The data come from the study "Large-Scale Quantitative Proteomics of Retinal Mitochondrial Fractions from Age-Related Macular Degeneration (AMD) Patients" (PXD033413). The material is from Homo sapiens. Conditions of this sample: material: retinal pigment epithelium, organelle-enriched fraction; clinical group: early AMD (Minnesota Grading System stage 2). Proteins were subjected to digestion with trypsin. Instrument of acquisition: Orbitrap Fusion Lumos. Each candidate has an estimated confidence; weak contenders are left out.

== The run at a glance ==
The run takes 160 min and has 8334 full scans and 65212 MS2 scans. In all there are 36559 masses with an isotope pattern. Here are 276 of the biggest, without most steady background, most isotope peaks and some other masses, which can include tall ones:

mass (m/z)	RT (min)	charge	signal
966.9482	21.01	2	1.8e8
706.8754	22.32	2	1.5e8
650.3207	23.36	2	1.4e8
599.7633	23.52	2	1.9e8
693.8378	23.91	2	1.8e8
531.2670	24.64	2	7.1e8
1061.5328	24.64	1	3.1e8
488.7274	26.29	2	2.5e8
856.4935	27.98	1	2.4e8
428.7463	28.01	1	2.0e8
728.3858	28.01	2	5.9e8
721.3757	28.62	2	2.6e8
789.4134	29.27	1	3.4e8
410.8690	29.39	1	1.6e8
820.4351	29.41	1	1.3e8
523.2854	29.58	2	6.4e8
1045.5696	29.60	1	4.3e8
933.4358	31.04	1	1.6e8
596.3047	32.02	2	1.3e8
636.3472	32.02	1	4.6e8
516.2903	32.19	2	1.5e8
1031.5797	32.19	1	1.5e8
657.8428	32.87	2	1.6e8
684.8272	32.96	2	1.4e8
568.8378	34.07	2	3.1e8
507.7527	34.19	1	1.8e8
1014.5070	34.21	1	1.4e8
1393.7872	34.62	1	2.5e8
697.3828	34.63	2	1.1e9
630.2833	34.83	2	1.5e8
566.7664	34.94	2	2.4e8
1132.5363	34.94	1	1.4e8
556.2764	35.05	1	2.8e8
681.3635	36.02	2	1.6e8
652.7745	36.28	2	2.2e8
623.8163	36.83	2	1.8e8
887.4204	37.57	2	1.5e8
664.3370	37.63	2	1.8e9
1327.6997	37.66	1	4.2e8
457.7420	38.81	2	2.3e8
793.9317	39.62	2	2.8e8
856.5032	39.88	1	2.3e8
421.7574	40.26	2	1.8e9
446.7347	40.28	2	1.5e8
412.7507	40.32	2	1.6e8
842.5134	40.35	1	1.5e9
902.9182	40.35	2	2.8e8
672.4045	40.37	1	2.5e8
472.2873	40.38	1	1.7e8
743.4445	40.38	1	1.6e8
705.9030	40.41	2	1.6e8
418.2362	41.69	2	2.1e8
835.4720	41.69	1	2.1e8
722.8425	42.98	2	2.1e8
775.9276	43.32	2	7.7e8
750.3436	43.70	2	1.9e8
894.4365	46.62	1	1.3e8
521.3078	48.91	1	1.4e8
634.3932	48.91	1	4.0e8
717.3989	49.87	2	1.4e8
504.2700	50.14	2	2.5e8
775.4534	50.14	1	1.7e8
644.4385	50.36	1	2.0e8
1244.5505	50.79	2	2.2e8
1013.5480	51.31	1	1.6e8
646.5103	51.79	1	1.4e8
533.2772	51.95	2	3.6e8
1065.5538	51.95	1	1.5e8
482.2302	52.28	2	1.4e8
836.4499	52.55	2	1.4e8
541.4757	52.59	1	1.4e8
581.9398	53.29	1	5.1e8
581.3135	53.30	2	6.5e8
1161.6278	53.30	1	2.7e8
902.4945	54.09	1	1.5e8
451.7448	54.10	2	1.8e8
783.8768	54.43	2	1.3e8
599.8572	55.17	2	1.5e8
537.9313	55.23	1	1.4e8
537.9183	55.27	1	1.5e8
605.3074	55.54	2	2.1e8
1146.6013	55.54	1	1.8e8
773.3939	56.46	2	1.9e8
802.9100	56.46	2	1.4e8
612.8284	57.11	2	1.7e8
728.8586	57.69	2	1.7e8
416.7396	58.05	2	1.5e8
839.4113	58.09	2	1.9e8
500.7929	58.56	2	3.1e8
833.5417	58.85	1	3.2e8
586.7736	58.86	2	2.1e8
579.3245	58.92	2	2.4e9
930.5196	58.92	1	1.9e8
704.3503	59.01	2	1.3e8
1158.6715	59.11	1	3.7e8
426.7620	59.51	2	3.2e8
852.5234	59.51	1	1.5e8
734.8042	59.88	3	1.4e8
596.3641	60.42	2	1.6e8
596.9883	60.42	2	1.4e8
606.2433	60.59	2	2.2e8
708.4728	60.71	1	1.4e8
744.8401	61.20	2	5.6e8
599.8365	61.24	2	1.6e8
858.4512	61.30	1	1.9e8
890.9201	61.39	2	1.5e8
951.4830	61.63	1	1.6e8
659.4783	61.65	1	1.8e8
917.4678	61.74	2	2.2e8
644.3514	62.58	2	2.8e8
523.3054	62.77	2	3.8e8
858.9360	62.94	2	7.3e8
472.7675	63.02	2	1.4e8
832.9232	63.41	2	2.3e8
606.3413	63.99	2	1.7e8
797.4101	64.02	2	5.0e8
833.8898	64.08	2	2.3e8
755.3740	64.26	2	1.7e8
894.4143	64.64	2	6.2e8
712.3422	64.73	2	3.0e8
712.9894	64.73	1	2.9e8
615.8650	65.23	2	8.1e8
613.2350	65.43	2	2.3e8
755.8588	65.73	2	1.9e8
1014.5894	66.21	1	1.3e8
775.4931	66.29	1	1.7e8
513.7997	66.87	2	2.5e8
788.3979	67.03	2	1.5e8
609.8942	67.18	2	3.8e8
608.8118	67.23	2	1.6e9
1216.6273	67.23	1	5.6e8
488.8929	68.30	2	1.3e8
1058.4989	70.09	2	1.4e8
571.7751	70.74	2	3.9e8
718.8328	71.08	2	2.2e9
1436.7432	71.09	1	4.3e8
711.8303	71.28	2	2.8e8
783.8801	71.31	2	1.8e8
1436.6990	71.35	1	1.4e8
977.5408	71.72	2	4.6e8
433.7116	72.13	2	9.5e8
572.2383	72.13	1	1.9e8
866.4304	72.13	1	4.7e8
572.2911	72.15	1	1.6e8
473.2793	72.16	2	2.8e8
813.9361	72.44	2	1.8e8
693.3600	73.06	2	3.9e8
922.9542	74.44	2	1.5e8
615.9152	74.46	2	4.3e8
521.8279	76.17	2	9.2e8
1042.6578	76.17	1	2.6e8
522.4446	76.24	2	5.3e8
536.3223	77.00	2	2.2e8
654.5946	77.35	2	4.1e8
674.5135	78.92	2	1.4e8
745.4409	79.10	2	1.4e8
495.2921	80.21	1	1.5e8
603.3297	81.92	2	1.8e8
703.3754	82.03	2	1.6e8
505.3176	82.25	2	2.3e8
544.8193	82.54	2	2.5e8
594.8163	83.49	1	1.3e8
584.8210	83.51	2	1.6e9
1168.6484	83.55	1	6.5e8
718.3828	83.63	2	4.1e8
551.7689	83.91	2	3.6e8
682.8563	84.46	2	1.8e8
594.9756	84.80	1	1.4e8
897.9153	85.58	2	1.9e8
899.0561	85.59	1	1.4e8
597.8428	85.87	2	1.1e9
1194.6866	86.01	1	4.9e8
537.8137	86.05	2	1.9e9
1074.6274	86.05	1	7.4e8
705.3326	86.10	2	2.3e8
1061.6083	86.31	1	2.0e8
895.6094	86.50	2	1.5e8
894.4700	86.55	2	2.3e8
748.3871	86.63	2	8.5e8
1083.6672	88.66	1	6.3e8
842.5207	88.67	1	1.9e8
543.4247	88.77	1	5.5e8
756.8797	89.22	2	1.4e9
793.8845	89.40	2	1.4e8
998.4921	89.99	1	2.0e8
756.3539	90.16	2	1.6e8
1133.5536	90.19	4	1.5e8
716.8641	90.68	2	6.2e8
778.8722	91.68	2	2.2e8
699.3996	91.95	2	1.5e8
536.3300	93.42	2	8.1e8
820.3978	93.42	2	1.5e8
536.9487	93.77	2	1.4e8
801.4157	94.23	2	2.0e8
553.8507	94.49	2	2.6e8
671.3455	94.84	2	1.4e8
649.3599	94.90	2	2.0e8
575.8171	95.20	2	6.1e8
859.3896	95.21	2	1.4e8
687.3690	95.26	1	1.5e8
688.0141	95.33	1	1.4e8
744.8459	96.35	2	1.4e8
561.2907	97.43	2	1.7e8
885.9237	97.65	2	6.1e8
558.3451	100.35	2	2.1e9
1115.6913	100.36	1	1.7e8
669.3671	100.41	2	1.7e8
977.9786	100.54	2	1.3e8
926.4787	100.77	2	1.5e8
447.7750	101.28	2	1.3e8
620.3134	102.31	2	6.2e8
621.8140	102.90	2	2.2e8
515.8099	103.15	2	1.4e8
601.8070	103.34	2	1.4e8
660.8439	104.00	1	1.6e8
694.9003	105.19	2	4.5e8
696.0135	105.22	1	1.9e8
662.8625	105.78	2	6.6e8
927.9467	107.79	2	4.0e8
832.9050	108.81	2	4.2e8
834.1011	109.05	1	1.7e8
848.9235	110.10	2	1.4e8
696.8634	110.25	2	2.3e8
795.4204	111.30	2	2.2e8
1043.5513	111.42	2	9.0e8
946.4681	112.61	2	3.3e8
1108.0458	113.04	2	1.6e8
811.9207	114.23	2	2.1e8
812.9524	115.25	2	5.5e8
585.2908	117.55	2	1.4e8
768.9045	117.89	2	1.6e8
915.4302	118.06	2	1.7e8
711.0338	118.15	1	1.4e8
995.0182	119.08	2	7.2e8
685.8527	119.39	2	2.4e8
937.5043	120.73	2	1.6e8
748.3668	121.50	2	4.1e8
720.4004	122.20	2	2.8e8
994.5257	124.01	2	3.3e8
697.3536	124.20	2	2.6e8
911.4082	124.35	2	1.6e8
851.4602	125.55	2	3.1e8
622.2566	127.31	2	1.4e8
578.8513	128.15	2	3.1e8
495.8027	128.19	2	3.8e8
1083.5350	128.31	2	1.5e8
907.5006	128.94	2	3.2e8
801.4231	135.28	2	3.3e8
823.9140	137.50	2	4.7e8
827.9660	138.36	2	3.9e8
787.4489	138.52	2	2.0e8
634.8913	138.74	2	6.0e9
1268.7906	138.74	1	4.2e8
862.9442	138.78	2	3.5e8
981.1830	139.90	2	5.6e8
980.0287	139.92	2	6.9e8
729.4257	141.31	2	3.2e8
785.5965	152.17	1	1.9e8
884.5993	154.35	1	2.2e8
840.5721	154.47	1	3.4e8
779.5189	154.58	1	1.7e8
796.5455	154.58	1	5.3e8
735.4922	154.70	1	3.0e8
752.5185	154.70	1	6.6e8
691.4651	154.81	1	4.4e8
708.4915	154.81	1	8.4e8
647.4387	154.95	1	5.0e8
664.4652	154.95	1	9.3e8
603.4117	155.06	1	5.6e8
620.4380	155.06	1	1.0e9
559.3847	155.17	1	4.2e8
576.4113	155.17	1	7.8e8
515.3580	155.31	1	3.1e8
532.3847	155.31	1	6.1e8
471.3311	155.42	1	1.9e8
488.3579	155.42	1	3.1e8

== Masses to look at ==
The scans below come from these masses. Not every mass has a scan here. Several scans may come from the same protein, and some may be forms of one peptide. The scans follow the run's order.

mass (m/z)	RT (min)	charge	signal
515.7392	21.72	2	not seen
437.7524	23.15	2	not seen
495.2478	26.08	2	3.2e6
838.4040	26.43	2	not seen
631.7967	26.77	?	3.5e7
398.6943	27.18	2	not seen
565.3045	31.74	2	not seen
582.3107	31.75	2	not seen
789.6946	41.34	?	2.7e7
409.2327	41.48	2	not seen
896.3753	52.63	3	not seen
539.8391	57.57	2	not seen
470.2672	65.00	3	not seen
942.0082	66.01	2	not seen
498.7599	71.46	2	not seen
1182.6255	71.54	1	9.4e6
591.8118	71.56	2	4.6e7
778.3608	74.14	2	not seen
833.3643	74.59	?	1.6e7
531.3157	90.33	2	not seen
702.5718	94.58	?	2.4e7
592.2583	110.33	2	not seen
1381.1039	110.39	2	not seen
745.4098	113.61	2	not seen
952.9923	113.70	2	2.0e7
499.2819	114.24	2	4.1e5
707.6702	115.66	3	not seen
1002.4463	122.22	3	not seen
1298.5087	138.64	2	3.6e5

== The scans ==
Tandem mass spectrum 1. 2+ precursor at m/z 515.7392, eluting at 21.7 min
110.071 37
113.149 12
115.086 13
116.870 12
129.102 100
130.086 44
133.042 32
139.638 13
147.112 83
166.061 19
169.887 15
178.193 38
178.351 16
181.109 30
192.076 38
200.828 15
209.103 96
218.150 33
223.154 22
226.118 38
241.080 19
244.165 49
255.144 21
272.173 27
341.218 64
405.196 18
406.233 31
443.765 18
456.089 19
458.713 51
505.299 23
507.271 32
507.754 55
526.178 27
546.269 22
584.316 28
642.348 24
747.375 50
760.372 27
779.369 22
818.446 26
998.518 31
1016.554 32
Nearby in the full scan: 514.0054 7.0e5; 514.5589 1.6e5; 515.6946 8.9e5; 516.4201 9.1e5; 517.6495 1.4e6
Top candidate: C(+57.02)NNHVSTAK (very strong, 99%)
Ion assignments: [(110.071, "immonium H"), (129.102, "y1-H2O"), (130.086, "y1-NH3"), (133.042, "a1"), (147.112, "y1"), (218.150, "y2"), (406.233, "y4"), (505.299, "y5"), (526.178, "b4"), (642.348, "y6")]

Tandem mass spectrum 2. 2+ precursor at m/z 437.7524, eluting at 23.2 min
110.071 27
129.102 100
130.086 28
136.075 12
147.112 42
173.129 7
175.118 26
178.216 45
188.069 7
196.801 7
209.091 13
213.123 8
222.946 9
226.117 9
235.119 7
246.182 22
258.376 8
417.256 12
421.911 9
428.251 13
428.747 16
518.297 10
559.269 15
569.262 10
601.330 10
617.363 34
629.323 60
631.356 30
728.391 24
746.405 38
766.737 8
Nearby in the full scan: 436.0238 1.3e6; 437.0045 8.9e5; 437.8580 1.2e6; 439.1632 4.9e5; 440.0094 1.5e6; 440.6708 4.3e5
Top candidate: KENEKVK (strong, 85%); or TRLEEVK (very weak, 10%)
More than one peptide fits the precursor and some of the fragments.
Ion assignments for the first candidate: [(129.102, "y1-H2O"), (130.086, "y1-NH3"), (147.112, "y1"), (246.182, "y2"), (428.747, "prec-H2O 2+"), (601.330, "a5"), (617.363, "y5"), (629.323, "b5"), (728.391, "b6"), (746.405, "y6")]

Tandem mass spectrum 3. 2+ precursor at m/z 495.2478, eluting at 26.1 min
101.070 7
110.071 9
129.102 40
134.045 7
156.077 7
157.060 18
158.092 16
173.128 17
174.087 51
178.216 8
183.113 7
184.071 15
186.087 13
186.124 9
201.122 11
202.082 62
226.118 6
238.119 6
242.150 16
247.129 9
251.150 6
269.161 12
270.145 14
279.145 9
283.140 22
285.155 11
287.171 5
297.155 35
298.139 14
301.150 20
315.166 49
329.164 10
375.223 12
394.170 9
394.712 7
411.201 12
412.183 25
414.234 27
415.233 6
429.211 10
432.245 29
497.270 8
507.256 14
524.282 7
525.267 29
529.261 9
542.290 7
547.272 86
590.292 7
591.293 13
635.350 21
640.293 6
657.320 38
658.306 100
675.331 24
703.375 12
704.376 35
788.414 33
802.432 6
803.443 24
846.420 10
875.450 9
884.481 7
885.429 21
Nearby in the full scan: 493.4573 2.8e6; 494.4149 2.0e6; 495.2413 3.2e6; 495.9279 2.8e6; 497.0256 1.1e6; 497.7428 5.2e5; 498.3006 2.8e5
Top candidate: NSLQN(+0.98)GKLD (very strong, 99%)
Ion assignments: [(101.070, "immonium Q"), (134.045, "y1"), (173.128, "internal SL-CO"), (174.087, "a2"), (183.113, "internal SL-H2O"), (184.071, "b2-H2O"), (186.124, "internal GK"), (201.122, "internal SL"), (202.082, "b2"), (242.150, "internal LQ"), (247.129, "y2"), (287.171, "a3"), (297.155, "b3-H2O"), (298.139, "b3-NH3"), (301.150, "internal N(+0.98)GK"), (315.166, "b3"), (329.164, "y6-H2O 2+"), (375.223, "y3"), (394.712, "y7 2+"), (414.234, "y4-H2O"), (429.211, "internal QN(+0.98)GK"), (432.245, "y4"), (529.261, "y5-H2O"), (547.272, "y5"), (657.320, "y6-H2O"), (658.306, "y6-NH3"), (675.331, "y6"), (788.414, "y7"), (875.450, "y8")]

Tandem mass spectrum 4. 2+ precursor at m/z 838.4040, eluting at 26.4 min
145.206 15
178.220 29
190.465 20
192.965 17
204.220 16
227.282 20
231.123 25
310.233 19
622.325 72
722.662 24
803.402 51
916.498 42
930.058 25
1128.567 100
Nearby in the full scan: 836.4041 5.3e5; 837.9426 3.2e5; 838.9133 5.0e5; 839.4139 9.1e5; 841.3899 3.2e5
Top candidate: no reliable match

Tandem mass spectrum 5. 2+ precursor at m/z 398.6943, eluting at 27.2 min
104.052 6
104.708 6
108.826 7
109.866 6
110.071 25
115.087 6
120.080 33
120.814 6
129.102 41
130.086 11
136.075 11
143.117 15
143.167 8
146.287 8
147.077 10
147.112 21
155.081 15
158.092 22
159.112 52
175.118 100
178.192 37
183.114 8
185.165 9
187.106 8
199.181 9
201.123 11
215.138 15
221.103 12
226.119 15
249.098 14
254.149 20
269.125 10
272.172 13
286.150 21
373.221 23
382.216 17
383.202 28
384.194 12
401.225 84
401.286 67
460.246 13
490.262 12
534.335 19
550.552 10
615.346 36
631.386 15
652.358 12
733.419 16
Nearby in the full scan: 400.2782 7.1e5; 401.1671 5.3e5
Top candidate: unassigned

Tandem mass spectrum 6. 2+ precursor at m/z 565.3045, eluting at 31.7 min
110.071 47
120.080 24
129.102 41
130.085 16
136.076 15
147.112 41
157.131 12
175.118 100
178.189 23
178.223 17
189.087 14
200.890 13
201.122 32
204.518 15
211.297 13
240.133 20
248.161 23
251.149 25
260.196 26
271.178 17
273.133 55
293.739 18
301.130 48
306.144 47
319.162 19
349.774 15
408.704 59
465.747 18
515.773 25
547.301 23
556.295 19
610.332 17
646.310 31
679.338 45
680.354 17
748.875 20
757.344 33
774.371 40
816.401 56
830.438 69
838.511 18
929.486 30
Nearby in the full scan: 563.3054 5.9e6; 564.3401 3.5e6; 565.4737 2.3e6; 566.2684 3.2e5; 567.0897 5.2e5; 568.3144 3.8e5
Top candidate: VTLHIC(+57.02)ASTK (very strong, 99%)
Ion assignments: [(110.071, "immonium H"), (129.102, "y1-H2O"), (130.085, "y1-NH3"), (147.112, "y1"), (201.122, "b2"), (248.161, "y2"), (408.704, "y7 2+"), (515.773, "y9 2+"), (556.295, "prec-H2O 2+"), (679.338, "y6"), (816.401, "y7"), (929.486, "y8")]

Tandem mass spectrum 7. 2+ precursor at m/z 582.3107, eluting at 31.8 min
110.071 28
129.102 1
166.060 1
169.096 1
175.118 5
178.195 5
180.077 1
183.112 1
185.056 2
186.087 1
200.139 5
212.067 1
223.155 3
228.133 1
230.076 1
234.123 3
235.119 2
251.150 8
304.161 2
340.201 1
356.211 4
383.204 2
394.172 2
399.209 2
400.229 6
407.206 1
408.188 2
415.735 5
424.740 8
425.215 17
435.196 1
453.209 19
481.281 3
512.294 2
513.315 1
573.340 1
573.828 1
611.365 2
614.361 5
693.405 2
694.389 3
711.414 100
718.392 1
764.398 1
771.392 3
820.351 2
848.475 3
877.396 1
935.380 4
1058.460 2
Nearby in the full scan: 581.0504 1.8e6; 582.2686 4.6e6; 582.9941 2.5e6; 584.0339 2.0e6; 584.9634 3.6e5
Top candidate: SDLHPTLPAGR (very strong, 99%)
Ion assignments: [(110.071, "immonium H"), (169.096, "internal PA"), (175.118, "y1"), (185.056, "b2-H2O"), (223.155, "internal LH-CO"), (235.119, "internal HP"), (251.150, "internal LH"), (356.211, "y7 2+"), (383.204, "y4-NH3"), (400.229, "y4"), (415.735, "y8-H2O 2+"), (424.740, "y8 2+"), (425.215, "a4"), (435.196, "b4-H2O"), (453.209, "b4"), (481.281, "y9 2+"), (513.315, "y5"), (614.361, "y6"), (693.405, "y7-H2O"), (694.389, "y7-NH3"), (711.414, "y7"), (764.398, "b7"), (848.475, "y8")]
Looks chimeric with: DNNGGC(+57.02)EQVC(+57.02)VLSHR (3+), giving b2 230.076, y3 399.209, y4 512.294, y5 611.365, y6 771.392

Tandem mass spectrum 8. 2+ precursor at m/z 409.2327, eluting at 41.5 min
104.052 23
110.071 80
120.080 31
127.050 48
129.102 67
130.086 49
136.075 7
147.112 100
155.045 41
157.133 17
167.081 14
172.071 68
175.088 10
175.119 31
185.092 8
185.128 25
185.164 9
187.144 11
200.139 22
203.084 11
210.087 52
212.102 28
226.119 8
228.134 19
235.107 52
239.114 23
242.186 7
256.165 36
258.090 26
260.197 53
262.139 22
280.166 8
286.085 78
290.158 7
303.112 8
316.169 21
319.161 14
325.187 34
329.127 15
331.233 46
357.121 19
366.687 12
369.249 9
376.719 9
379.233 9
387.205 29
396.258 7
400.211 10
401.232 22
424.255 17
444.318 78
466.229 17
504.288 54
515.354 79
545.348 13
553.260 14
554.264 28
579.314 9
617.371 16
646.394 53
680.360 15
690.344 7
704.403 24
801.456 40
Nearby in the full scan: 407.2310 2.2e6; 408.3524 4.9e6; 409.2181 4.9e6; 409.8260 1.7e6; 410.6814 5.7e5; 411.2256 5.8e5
Top candidate: GNMALAIK (very strong, 99%)
Ion assignments: [(104.052, "immonium M"), (129.102, "y1-H2O"), (130.086, "y1-NH3"), (147.112, "y1"), (155.045, "b2-NH3"), (172.071, "b2"), (242.186, "y2-H2O"), (256.165, "internal ALA"), (260.197, "y2"), (286.085, "b3-NH3"), (303.112, "b3"), (316.169, "internal MAL"), (331.233, "y3"), (357.121, "b4-NH3"), (369.249, "internal ALAI"), (387.205, "internal MALA"), (444.318, "y4"), (515.354, "y5"), (646.394, "y6")]

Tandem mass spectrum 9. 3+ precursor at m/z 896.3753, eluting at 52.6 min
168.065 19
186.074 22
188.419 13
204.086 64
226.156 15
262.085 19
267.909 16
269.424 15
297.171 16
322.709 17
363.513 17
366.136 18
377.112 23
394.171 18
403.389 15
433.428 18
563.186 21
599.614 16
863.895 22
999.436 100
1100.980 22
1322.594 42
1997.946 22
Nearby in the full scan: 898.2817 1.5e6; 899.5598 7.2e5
Top candidate: TC(+57.02)DWLPKPN(+892.32)MSASC(+57.02)K (strong, 90%)
Ion assignments: [(168.065, "oxonium HexNAc-2H2O"), (186.074, "oxonium HexNAc-H2O"), (204.086, "oxonium HexNAc"), (226.156, "internal PK"), (262.085, "b2"), (366.136, "oxonium HexHexNAc"), (377.112, "b3"), (394.171, "y3"), (563.186, "b4"), (999.436, "Y1 2+"), (1100.980, "Y2 2+")]

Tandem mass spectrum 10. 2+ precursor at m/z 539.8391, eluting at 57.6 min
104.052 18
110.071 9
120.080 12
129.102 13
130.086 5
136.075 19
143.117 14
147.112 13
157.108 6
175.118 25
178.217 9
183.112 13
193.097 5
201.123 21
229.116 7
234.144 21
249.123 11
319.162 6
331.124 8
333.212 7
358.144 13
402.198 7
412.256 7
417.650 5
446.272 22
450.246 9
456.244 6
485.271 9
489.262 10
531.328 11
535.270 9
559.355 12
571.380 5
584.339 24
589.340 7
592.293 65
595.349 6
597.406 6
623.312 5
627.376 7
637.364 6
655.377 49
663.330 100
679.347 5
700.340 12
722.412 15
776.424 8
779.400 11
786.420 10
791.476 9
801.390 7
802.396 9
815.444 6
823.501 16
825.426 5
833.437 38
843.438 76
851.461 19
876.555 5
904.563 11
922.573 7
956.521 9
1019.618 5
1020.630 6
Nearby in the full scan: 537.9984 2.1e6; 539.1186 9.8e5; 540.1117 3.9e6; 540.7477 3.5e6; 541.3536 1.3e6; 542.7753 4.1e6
Top candidate: RVPELPVIR (strong, 90%)
Ion assignments: [(157.108, "y1-H2O"), (175.118, "y1"), (412.256, "y7 2+"), (531.328, "prec-NH3 2+"), (595.349, "b5"), (597.406, "y5"), (791.476, "b7"), (823.501, "y7"), (904.563, "b8"), (922.573, "y8")]
Looks chimeric with: KADIGVAMGIAGSDVSK (3+), giving y1 147.112, y2 234.144, y3 333.212, b5 485.271, y5 535.270, b6 584.339, y6 592.293, b7 655.377, y7 663.330, b8 786.420, y9 833.437, b9 843.438, b10 956.521

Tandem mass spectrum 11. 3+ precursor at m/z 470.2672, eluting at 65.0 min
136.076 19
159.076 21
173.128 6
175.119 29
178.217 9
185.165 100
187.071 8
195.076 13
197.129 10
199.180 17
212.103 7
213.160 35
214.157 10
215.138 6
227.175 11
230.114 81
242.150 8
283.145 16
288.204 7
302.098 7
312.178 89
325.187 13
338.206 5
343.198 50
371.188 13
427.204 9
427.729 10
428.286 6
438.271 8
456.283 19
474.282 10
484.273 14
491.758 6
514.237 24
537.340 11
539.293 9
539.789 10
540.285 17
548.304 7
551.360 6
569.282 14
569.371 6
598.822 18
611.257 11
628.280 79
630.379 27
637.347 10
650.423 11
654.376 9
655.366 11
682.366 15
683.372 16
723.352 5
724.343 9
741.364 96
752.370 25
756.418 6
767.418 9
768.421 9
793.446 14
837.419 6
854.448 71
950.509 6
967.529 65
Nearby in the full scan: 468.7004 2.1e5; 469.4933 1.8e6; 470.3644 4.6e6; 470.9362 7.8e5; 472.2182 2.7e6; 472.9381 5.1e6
Top candidate: VLTQLLLNSDHR (very strong, 99%)
Ion assignments: [(175.119, "y1"), (185.165, "a2"), (197.129, "internal LT-H2O"), (199.180, "internal LL-CO"), (212.103, "internal TQ-H2O"), (213.160, "b2"), (214.157, "internal QL-CO"), (215.138, "internal LT"), (227.175, "internal LL"), (230.114, "internal TQ"), (242.150, "internal QL"), (312.178, "y2"), (325.187, "internal LTQ-H2O"), (343.198, "internal LTQ"), (371.188, "y6 2+"), (427.204, "y3"), (427.729, "y7 2+"), (456.283, "internal LTQL"), (484.273, "y8 2+"), (514.237, "y4"), (537.340, "b5-H2O"), (539.293, "y9-H2O 2+"), (539.789, "y9-NH3 2+"), (548.304, "y9 2+"), (598.822, "y10 2+"), (611.257, "y5-NH3"), (628.280, "y5"), (650.423, "b6-H2O"), (655.366, "y11 2+"), (723.352, "y6-H2O"), (724.343, "y6-NH3"), (741.364, "y6"), (837.419, "y7-NH3"), (854.448, "y7"), (950.509, "y8-NH3"), (967.529, "y8")]

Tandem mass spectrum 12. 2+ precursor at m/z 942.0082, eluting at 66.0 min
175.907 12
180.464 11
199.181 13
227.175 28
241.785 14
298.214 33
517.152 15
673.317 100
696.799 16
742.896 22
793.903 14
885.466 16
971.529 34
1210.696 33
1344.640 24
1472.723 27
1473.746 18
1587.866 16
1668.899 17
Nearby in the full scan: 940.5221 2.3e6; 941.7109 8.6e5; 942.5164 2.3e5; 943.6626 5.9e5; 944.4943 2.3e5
Top candidate: ILAIGASEDKLVPADNEK (strong, 90%)
Ion assignments: [(199.181, "a2"), (227.175, "b2"), (298.214, "b3"), (673.317, "y6"), (885.466, "y8"), (1210.696, "b12"), (1472.723, "y14")]

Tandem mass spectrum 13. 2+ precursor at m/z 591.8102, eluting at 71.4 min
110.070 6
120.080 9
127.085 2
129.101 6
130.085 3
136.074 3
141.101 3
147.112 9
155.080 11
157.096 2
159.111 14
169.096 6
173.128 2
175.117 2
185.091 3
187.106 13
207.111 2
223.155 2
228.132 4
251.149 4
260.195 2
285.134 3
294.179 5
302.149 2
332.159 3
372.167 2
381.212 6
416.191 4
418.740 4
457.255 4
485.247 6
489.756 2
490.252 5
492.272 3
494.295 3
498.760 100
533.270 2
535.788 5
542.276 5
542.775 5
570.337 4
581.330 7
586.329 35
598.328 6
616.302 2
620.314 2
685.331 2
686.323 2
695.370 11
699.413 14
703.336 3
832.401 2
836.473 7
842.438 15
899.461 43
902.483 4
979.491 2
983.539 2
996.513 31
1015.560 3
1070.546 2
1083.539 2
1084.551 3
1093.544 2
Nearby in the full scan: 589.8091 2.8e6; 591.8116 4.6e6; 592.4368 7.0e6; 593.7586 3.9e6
Top candidate: VSPGFNSLSFK (very strong, 99%)
Ion assignments: [(120.080, "immonium F"), (127.085, "internal PG-CO"), (129.101, "y1-H2O"), (130.085, "y1-NH3"), (147.112, "y1"), (155.080, "internal PG"), (157.096, "internal SP-CO"), (159.111, "a2"), (169.096, "b2-H2O"), (185.091, "internal SP"), (187.106, "b2"), (294.179, "y2"), (302.149, "internal PGF"), (381.212, "y3"), (416.191, "internal PGFN"), (489.756, "y9-H2O 2+"), (490.252, "y9-NH3 2+"), (494.295, "y4"), (498.760, "y9 2+"), (533.270, "y10-H2O 2+"), (542.276, "y10 2+"), (542.775, "y10 2+ iso1"), (581.330, "y5"), (695.370, "y6"), (842.438, "y7"), (899.461, "y8"), (979.491, "y9-NH3"), (996.513, "y9"), (1083.539, "y10")]

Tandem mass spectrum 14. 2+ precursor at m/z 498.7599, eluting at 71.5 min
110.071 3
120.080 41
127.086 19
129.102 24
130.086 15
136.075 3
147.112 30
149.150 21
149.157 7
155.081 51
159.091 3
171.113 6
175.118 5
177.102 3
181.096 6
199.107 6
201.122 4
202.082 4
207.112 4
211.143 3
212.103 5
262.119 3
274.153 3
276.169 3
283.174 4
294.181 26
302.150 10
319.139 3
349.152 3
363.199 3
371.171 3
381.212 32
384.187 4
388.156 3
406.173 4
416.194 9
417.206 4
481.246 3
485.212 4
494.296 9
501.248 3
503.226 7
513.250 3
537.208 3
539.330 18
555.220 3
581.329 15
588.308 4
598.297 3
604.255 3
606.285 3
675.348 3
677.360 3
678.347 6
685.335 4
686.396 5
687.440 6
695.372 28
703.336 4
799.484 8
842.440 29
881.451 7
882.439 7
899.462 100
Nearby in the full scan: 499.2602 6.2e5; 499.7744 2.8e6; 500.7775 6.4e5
Relative to scan 13, the neutral mass is about 186.10 Da lighter. Recurring here: that scan's y1, y2, y3, y4, y5, y6, y7 and y8.
Top candidate: PGFNSLSFK (very strong, 99%)
Ion assignments: [(120.080, "immonium F"), (127.086, "a2"), (129.102, "y1-H2O"), (130.086, "y1-NH3"), (147.112, "y1"), (155.081, "b2"), (201.122, "internal SL"), (202.082, "internal NS"), (262.119, "internal FN"), (274.153, "a3"), (276.169, "y2-H2O"), (294.181, "y2"), (302.150, "b3"), (319.139, "internal GFN"), (349.152, "internal FNS"), (363.199, "y3-H2O"), (381.212, "y3"), (406.173, "internal GFNS"), (416.194, "b4"), (485.212, "b5-H2O"), (494.296, "y4"), (503.226, "b5"), (581.329, "y5"), (598.297, "b6-H2O"), (675.348, "a7"), (677.360, "y6-H2O"), (678.347, "y6-NH3"), (685.335, "b7-H2O"), (695.372, "y6"), (703.336, "b7"), (842.440, "y7"), (881.451, "y8-H2O"), (882.439, "y8-NH3"), (899.462, "y8")]

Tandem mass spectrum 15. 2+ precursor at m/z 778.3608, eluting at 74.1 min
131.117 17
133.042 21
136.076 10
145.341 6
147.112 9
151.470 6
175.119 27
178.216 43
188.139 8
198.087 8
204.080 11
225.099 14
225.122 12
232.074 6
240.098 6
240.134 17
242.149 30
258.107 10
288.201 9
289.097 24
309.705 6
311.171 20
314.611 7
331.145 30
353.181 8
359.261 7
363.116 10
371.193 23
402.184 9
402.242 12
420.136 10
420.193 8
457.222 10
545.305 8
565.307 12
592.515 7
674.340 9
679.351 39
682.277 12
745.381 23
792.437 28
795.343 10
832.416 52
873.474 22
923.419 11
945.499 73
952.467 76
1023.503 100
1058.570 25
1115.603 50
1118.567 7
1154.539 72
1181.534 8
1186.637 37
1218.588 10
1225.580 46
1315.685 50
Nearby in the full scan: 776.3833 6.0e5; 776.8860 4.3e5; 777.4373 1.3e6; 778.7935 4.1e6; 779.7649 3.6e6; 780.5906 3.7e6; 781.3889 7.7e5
Top candidate: LGC(+57.02)AMAC(+57.02)LNYNIR (very strong, 99%)
Ion assignments: [(133.042, "immonium C(cam)"), (136.076, "immonium Y"), (175.119, "y1"), (288.201, "y2"), (289.097, "internal GC(+57.02)A"), (331.145, "b3"), (363.116, "internal C(+57.02)AM"), (402.184, "b4"), (402.242, "y3"), (420.136, "internal GC(+57.02)AM"), (565.307, "y4"), (679.351, "y5"), (792.437, "y6"), (952.467, "y7"), (1023.503, "y8"), (1154.539, "y9"), (1225.580, "y10")]

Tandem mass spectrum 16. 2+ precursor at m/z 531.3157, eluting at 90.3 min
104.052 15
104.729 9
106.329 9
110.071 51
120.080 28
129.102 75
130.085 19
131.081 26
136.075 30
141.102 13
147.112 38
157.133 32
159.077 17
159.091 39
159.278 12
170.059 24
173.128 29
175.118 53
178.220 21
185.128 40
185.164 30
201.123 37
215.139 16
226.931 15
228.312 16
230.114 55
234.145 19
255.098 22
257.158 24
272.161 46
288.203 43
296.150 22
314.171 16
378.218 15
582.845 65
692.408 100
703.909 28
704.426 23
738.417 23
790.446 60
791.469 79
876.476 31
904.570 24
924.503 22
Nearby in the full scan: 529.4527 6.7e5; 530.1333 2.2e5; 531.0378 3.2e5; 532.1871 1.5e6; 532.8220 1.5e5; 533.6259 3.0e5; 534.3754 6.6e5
Top candidate: no peptide assigned

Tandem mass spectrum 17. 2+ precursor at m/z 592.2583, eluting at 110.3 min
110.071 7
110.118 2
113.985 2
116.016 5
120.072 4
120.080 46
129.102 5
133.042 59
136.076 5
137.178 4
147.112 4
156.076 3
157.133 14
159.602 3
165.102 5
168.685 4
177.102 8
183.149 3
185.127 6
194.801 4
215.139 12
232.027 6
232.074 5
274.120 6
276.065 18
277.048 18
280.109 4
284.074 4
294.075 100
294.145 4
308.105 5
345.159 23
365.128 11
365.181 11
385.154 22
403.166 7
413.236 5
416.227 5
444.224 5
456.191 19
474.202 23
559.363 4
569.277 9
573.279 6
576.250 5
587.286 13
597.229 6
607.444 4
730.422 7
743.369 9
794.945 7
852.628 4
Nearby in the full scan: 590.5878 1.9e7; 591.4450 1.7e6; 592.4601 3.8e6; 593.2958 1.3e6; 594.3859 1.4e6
Top candidate: EIC(+57.02)ALVGFC(+57.02)D (very strong, 99%)
Ion assignments: [(120.080, "immonium F"), (133.042, "immonium C(cam)"), (157.133, "internal AL-CO"), (185.127, "internal AL"), (215.139, "a2"), (232.074, "internal C(+57.02)A"), (274.120, "internal IC(+57.02)"), (276.065, "y2-H2O"), (280.109, "internal FC(+57.02)-CO"), (294.075, "y2"), (308.105, "internal FC(+57.02)"), (345.159, "internal IC(+57.02)A"), (365.128, "internal GFC(+57.02)"), (385.154, "b3-H2O"), (403.166, "b3"), (444.224, "internal C(+57.02)ALV"), (456.191, "b4-H2O"), (474.202, "b4"), (569.277, "b5-H2O"), (587.286, "b5"), (597.229, "y5"), (743.369, "b7")]

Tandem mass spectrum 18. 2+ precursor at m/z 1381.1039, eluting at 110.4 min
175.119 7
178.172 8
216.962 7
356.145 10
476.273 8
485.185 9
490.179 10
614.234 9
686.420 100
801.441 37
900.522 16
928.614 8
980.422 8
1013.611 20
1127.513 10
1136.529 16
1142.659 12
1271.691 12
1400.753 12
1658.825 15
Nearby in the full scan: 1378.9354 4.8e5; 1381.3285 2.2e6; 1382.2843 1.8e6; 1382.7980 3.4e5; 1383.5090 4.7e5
Top candidate: TESGDPEEEEEEEEELVDPLTTVR (strong, 90%)
Ion assignments: [(175.119, "y1"), (356.145, "internal PEE"), (476.273, "y4"), (490.179, "b5"), (614.234, "internal PEEEE"), (686.420, "y6"), (801.441, "y7"), (900.522, "y8"), (1013.611, "y9"), (1127.513, "y19-H2O 2+"), (1136.529, "y19 2+"), (1142.659, "y10"), (1271.691, "y11"), (1400.753, "y12"), (1658.825, "y14")]

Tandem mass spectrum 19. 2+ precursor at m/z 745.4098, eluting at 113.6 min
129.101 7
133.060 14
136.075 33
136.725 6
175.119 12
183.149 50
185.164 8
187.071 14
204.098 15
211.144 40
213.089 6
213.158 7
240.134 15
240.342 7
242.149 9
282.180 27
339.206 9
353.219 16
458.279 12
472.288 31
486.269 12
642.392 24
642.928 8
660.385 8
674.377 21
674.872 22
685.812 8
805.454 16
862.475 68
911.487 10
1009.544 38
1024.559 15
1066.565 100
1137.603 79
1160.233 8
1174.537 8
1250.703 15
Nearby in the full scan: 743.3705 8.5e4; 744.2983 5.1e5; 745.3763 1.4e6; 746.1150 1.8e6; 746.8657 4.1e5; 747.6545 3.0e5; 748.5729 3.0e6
Top candidate: AAPLAGFGYGLPISR (very strong, 99%)
Ion assignments: [(136.075, "immonium Y"), (175.119, "y1"), (183.149, "internal PL-CO"), (211.144, "internal PL"), (240.134, "b3"), (242.149, "internal LAG"), (282.180, "internal APL"), (353.219, "b4"), (472.288, "y4"), (486.269, "internal PLAGF"), (642.392, "y6"), (674.377, "y13 2+"), (674.872, "y13 2+ iso1"), (805.454, "y7"), (862.475, "y8"), (1009.544, "y9"), (1066.565, "y10"), (1137.603, "y11")]

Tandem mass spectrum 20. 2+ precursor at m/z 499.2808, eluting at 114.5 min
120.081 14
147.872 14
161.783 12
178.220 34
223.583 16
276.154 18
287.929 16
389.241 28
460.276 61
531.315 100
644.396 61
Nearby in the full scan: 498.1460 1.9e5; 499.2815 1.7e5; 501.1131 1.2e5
Top candidate: (-17.03)-QEILAALEK (very strong, 99%)
Ion assignments: [(276.154, "y2"), (389.241, "y3"), (460.276, "y4"), (531.315, "y5"), (644.396, "y6")]

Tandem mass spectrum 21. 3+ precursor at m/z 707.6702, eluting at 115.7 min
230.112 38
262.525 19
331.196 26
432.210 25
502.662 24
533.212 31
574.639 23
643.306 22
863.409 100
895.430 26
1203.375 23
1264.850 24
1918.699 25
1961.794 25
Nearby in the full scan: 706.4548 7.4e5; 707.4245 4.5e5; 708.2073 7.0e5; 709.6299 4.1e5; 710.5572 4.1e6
Top candidate: TQLPYEYYSLPFC(+57.02)QPSK (strong, 90%)
Ion assignments: [(230.112, "b2"), (331.196, "y3"), (432.210, "y7 2+"), (863.409, "y7"), (895.430, "b7")]

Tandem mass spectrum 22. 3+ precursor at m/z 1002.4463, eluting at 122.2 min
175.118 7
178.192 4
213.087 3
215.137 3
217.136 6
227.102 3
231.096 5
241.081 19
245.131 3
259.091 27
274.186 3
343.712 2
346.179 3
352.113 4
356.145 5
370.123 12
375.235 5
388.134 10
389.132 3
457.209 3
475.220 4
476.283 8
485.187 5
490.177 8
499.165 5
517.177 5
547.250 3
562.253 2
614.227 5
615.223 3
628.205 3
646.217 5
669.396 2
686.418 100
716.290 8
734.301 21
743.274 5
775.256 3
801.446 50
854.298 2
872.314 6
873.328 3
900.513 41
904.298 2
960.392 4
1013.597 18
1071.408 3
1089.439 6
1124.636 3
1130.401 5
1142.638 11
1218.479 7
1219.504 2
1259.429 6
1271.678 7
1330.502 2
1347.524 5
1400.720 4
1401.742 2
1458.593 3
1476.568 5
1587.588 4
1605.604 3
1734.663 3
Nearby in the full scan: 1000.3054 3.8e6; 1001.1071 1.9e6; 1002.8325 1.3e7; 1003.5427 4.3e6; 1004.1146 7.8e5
Against scan 18, this peptide measures about 244.12 Da heavier. The peaks in common include that scan's y1, y4, y6, y7, y8, y9, y10 and y11. Moved by the same mass: that scan's b5 to 734.301 (b7 here).
Top candidate: MLTESGDPEEEEEEEEELVDPLTTVR (very strong, 99%)
Ion assignments: [(175.118, "y1"), (213.087, "internal DP"), (215.137, "internal LT"), (217.136, "a2"), (227.102, "internal PE"), (231.096, "internal TE"), (241.081, "internal EE-H2O"), (245.131, "b2"), (259.091, "internal EE"), (274.186, "y2"), (343.712, "y6 2+"), (346.179, "b3"), (356.145, "internal PEE"), (370.123, "internal EEE-H2O"), (375.235, "y3"), (388.134, "internal EEE"), (389.132, "internal ESGD"), (457.209, "b4-H2O"), (475.220, "b4"), (476.283, "y4"), (485.187, "internal PEEE"), (517.177, "internal EEEE"), (562.253, "b5"), (614.227, "internal PEEEE"), (669.396, "y6-NH3"), (686.418, "y6"), (716.290, "b7-H2O"), (734.301, "b7"), (743.274, "internal PEEEEE"), (801.446, "y7"), (900.513, "y8"), (960.392, "b9"), (1013.597, "y9"), (1089.439, "b10"), (1124.636, "y10-H2O"), (1142.638, "y10"), (1218.479, "b11"), (1271.678, "y11"), (1347.524, "b12"), (1400.720, "y12"), (1476.568, "b13"), (1587.588, "b14-H2O"), (1605.604, "b14"), (1734.663, "b15")]

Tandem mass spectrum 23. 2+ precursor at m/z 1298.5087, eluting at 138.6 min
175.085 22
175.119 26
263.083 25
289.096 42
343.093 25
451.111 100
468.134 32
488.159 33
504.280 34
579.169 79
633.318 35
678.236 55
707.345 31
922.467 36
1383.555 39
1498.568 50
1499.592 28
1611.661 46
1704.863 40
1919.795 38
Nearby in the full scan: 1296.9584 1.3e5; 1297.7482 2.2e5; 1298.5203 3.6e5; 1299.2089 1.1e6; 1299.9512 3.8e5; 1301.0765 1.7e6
Top candidate: none found

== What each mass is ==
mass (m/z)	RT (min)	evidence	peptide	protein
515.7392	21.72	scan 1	C(+57.02)NNHVSTAK	ATP8A1
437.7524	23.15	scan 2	KENEKVK	APPL2
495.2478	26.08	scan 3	NSLQN(+0.98)GKLD	TLCD4
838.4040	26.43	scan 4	unlabelled	-
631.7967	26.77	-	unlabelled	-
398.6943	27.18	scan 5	unlabelled	-
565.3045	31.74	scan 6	VTLHIC(+57.02)ASTK	ODR4
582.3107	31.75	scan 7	SDLHPTLPAGR	TMEM30A
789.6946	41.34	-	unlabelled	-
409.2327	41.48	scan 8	GNMALAIK	HSDL2
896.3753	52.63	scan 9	TC(+57.02)DWLPKPN(+892.32)MSASC(+57.02)K	PSAP
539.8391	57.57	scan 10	RVPELPVIR	LDAH
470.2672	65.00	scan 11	VLTQLLLNSDHR	ODR4
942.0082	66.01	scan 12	ILAIGASEDKLVPADNEK	DLAT
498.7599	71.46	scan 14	PGFNSLSFK	TLCD4
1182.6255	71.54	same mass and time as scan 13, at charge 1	VSPGFNSLSFK	TLCD4
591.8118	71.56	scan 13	VSPGFNSLSFK	TLCD4
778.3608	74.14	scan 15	LGC(+57.02)AMAC(+57.02)LNYNIR	SLC27A2
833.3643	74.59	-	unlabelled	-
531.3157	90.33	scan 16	unlabelled	-
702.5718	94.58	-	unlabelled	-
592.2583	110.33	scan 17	EIC(+57.02)ALVGFC(+57.02)D	PSAP
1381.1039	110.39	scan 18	TESGDPEEEEEEEEELVDPLTTVR	UQCRH (or a close relative)
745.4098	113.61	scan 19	AAPLAGFGYGLPISR	PDK3
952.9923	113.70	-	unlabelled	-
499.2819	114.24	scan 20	(-17.03)-QEILAALEK	PSAP
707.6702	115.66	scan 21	TQLPYEYYSLPFC(+57.02)QPSK	TM9SF4
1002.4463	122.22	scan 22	MLTESGDPEEEEEEEEELVDPLTTVR	UQCRH (or a close relative)
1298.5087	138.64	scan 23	unlabelled	-

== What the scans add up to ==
- Scans 3, 13 and 14: 3 peptides of TLC domain-containing protein 4 (TLCD4, Q96MV1). These scans cover residues 34-44 and 255-263 of its 263 residues.
- Scans 6 and 11: 2 peptides of Protein odr-4 homolog (ODR4, Q5SWX8). These scans cover residues 136-145 and 256-267 of its 454 residues.
- Scans 9, 17 and 20: 3 peptides of Prosaposin (PSAP, P07602). These scans cover residues 93-107, 263-272 and 430-438 of its 524 residues.
- Scans 18 and 22: 2 peptides of Cytochrome b-c1 complex subunit 6, mitochondrial (UQCRH, P07919). These scans cover residues 9-34 of its 91 residues. Each could also come from a close relative.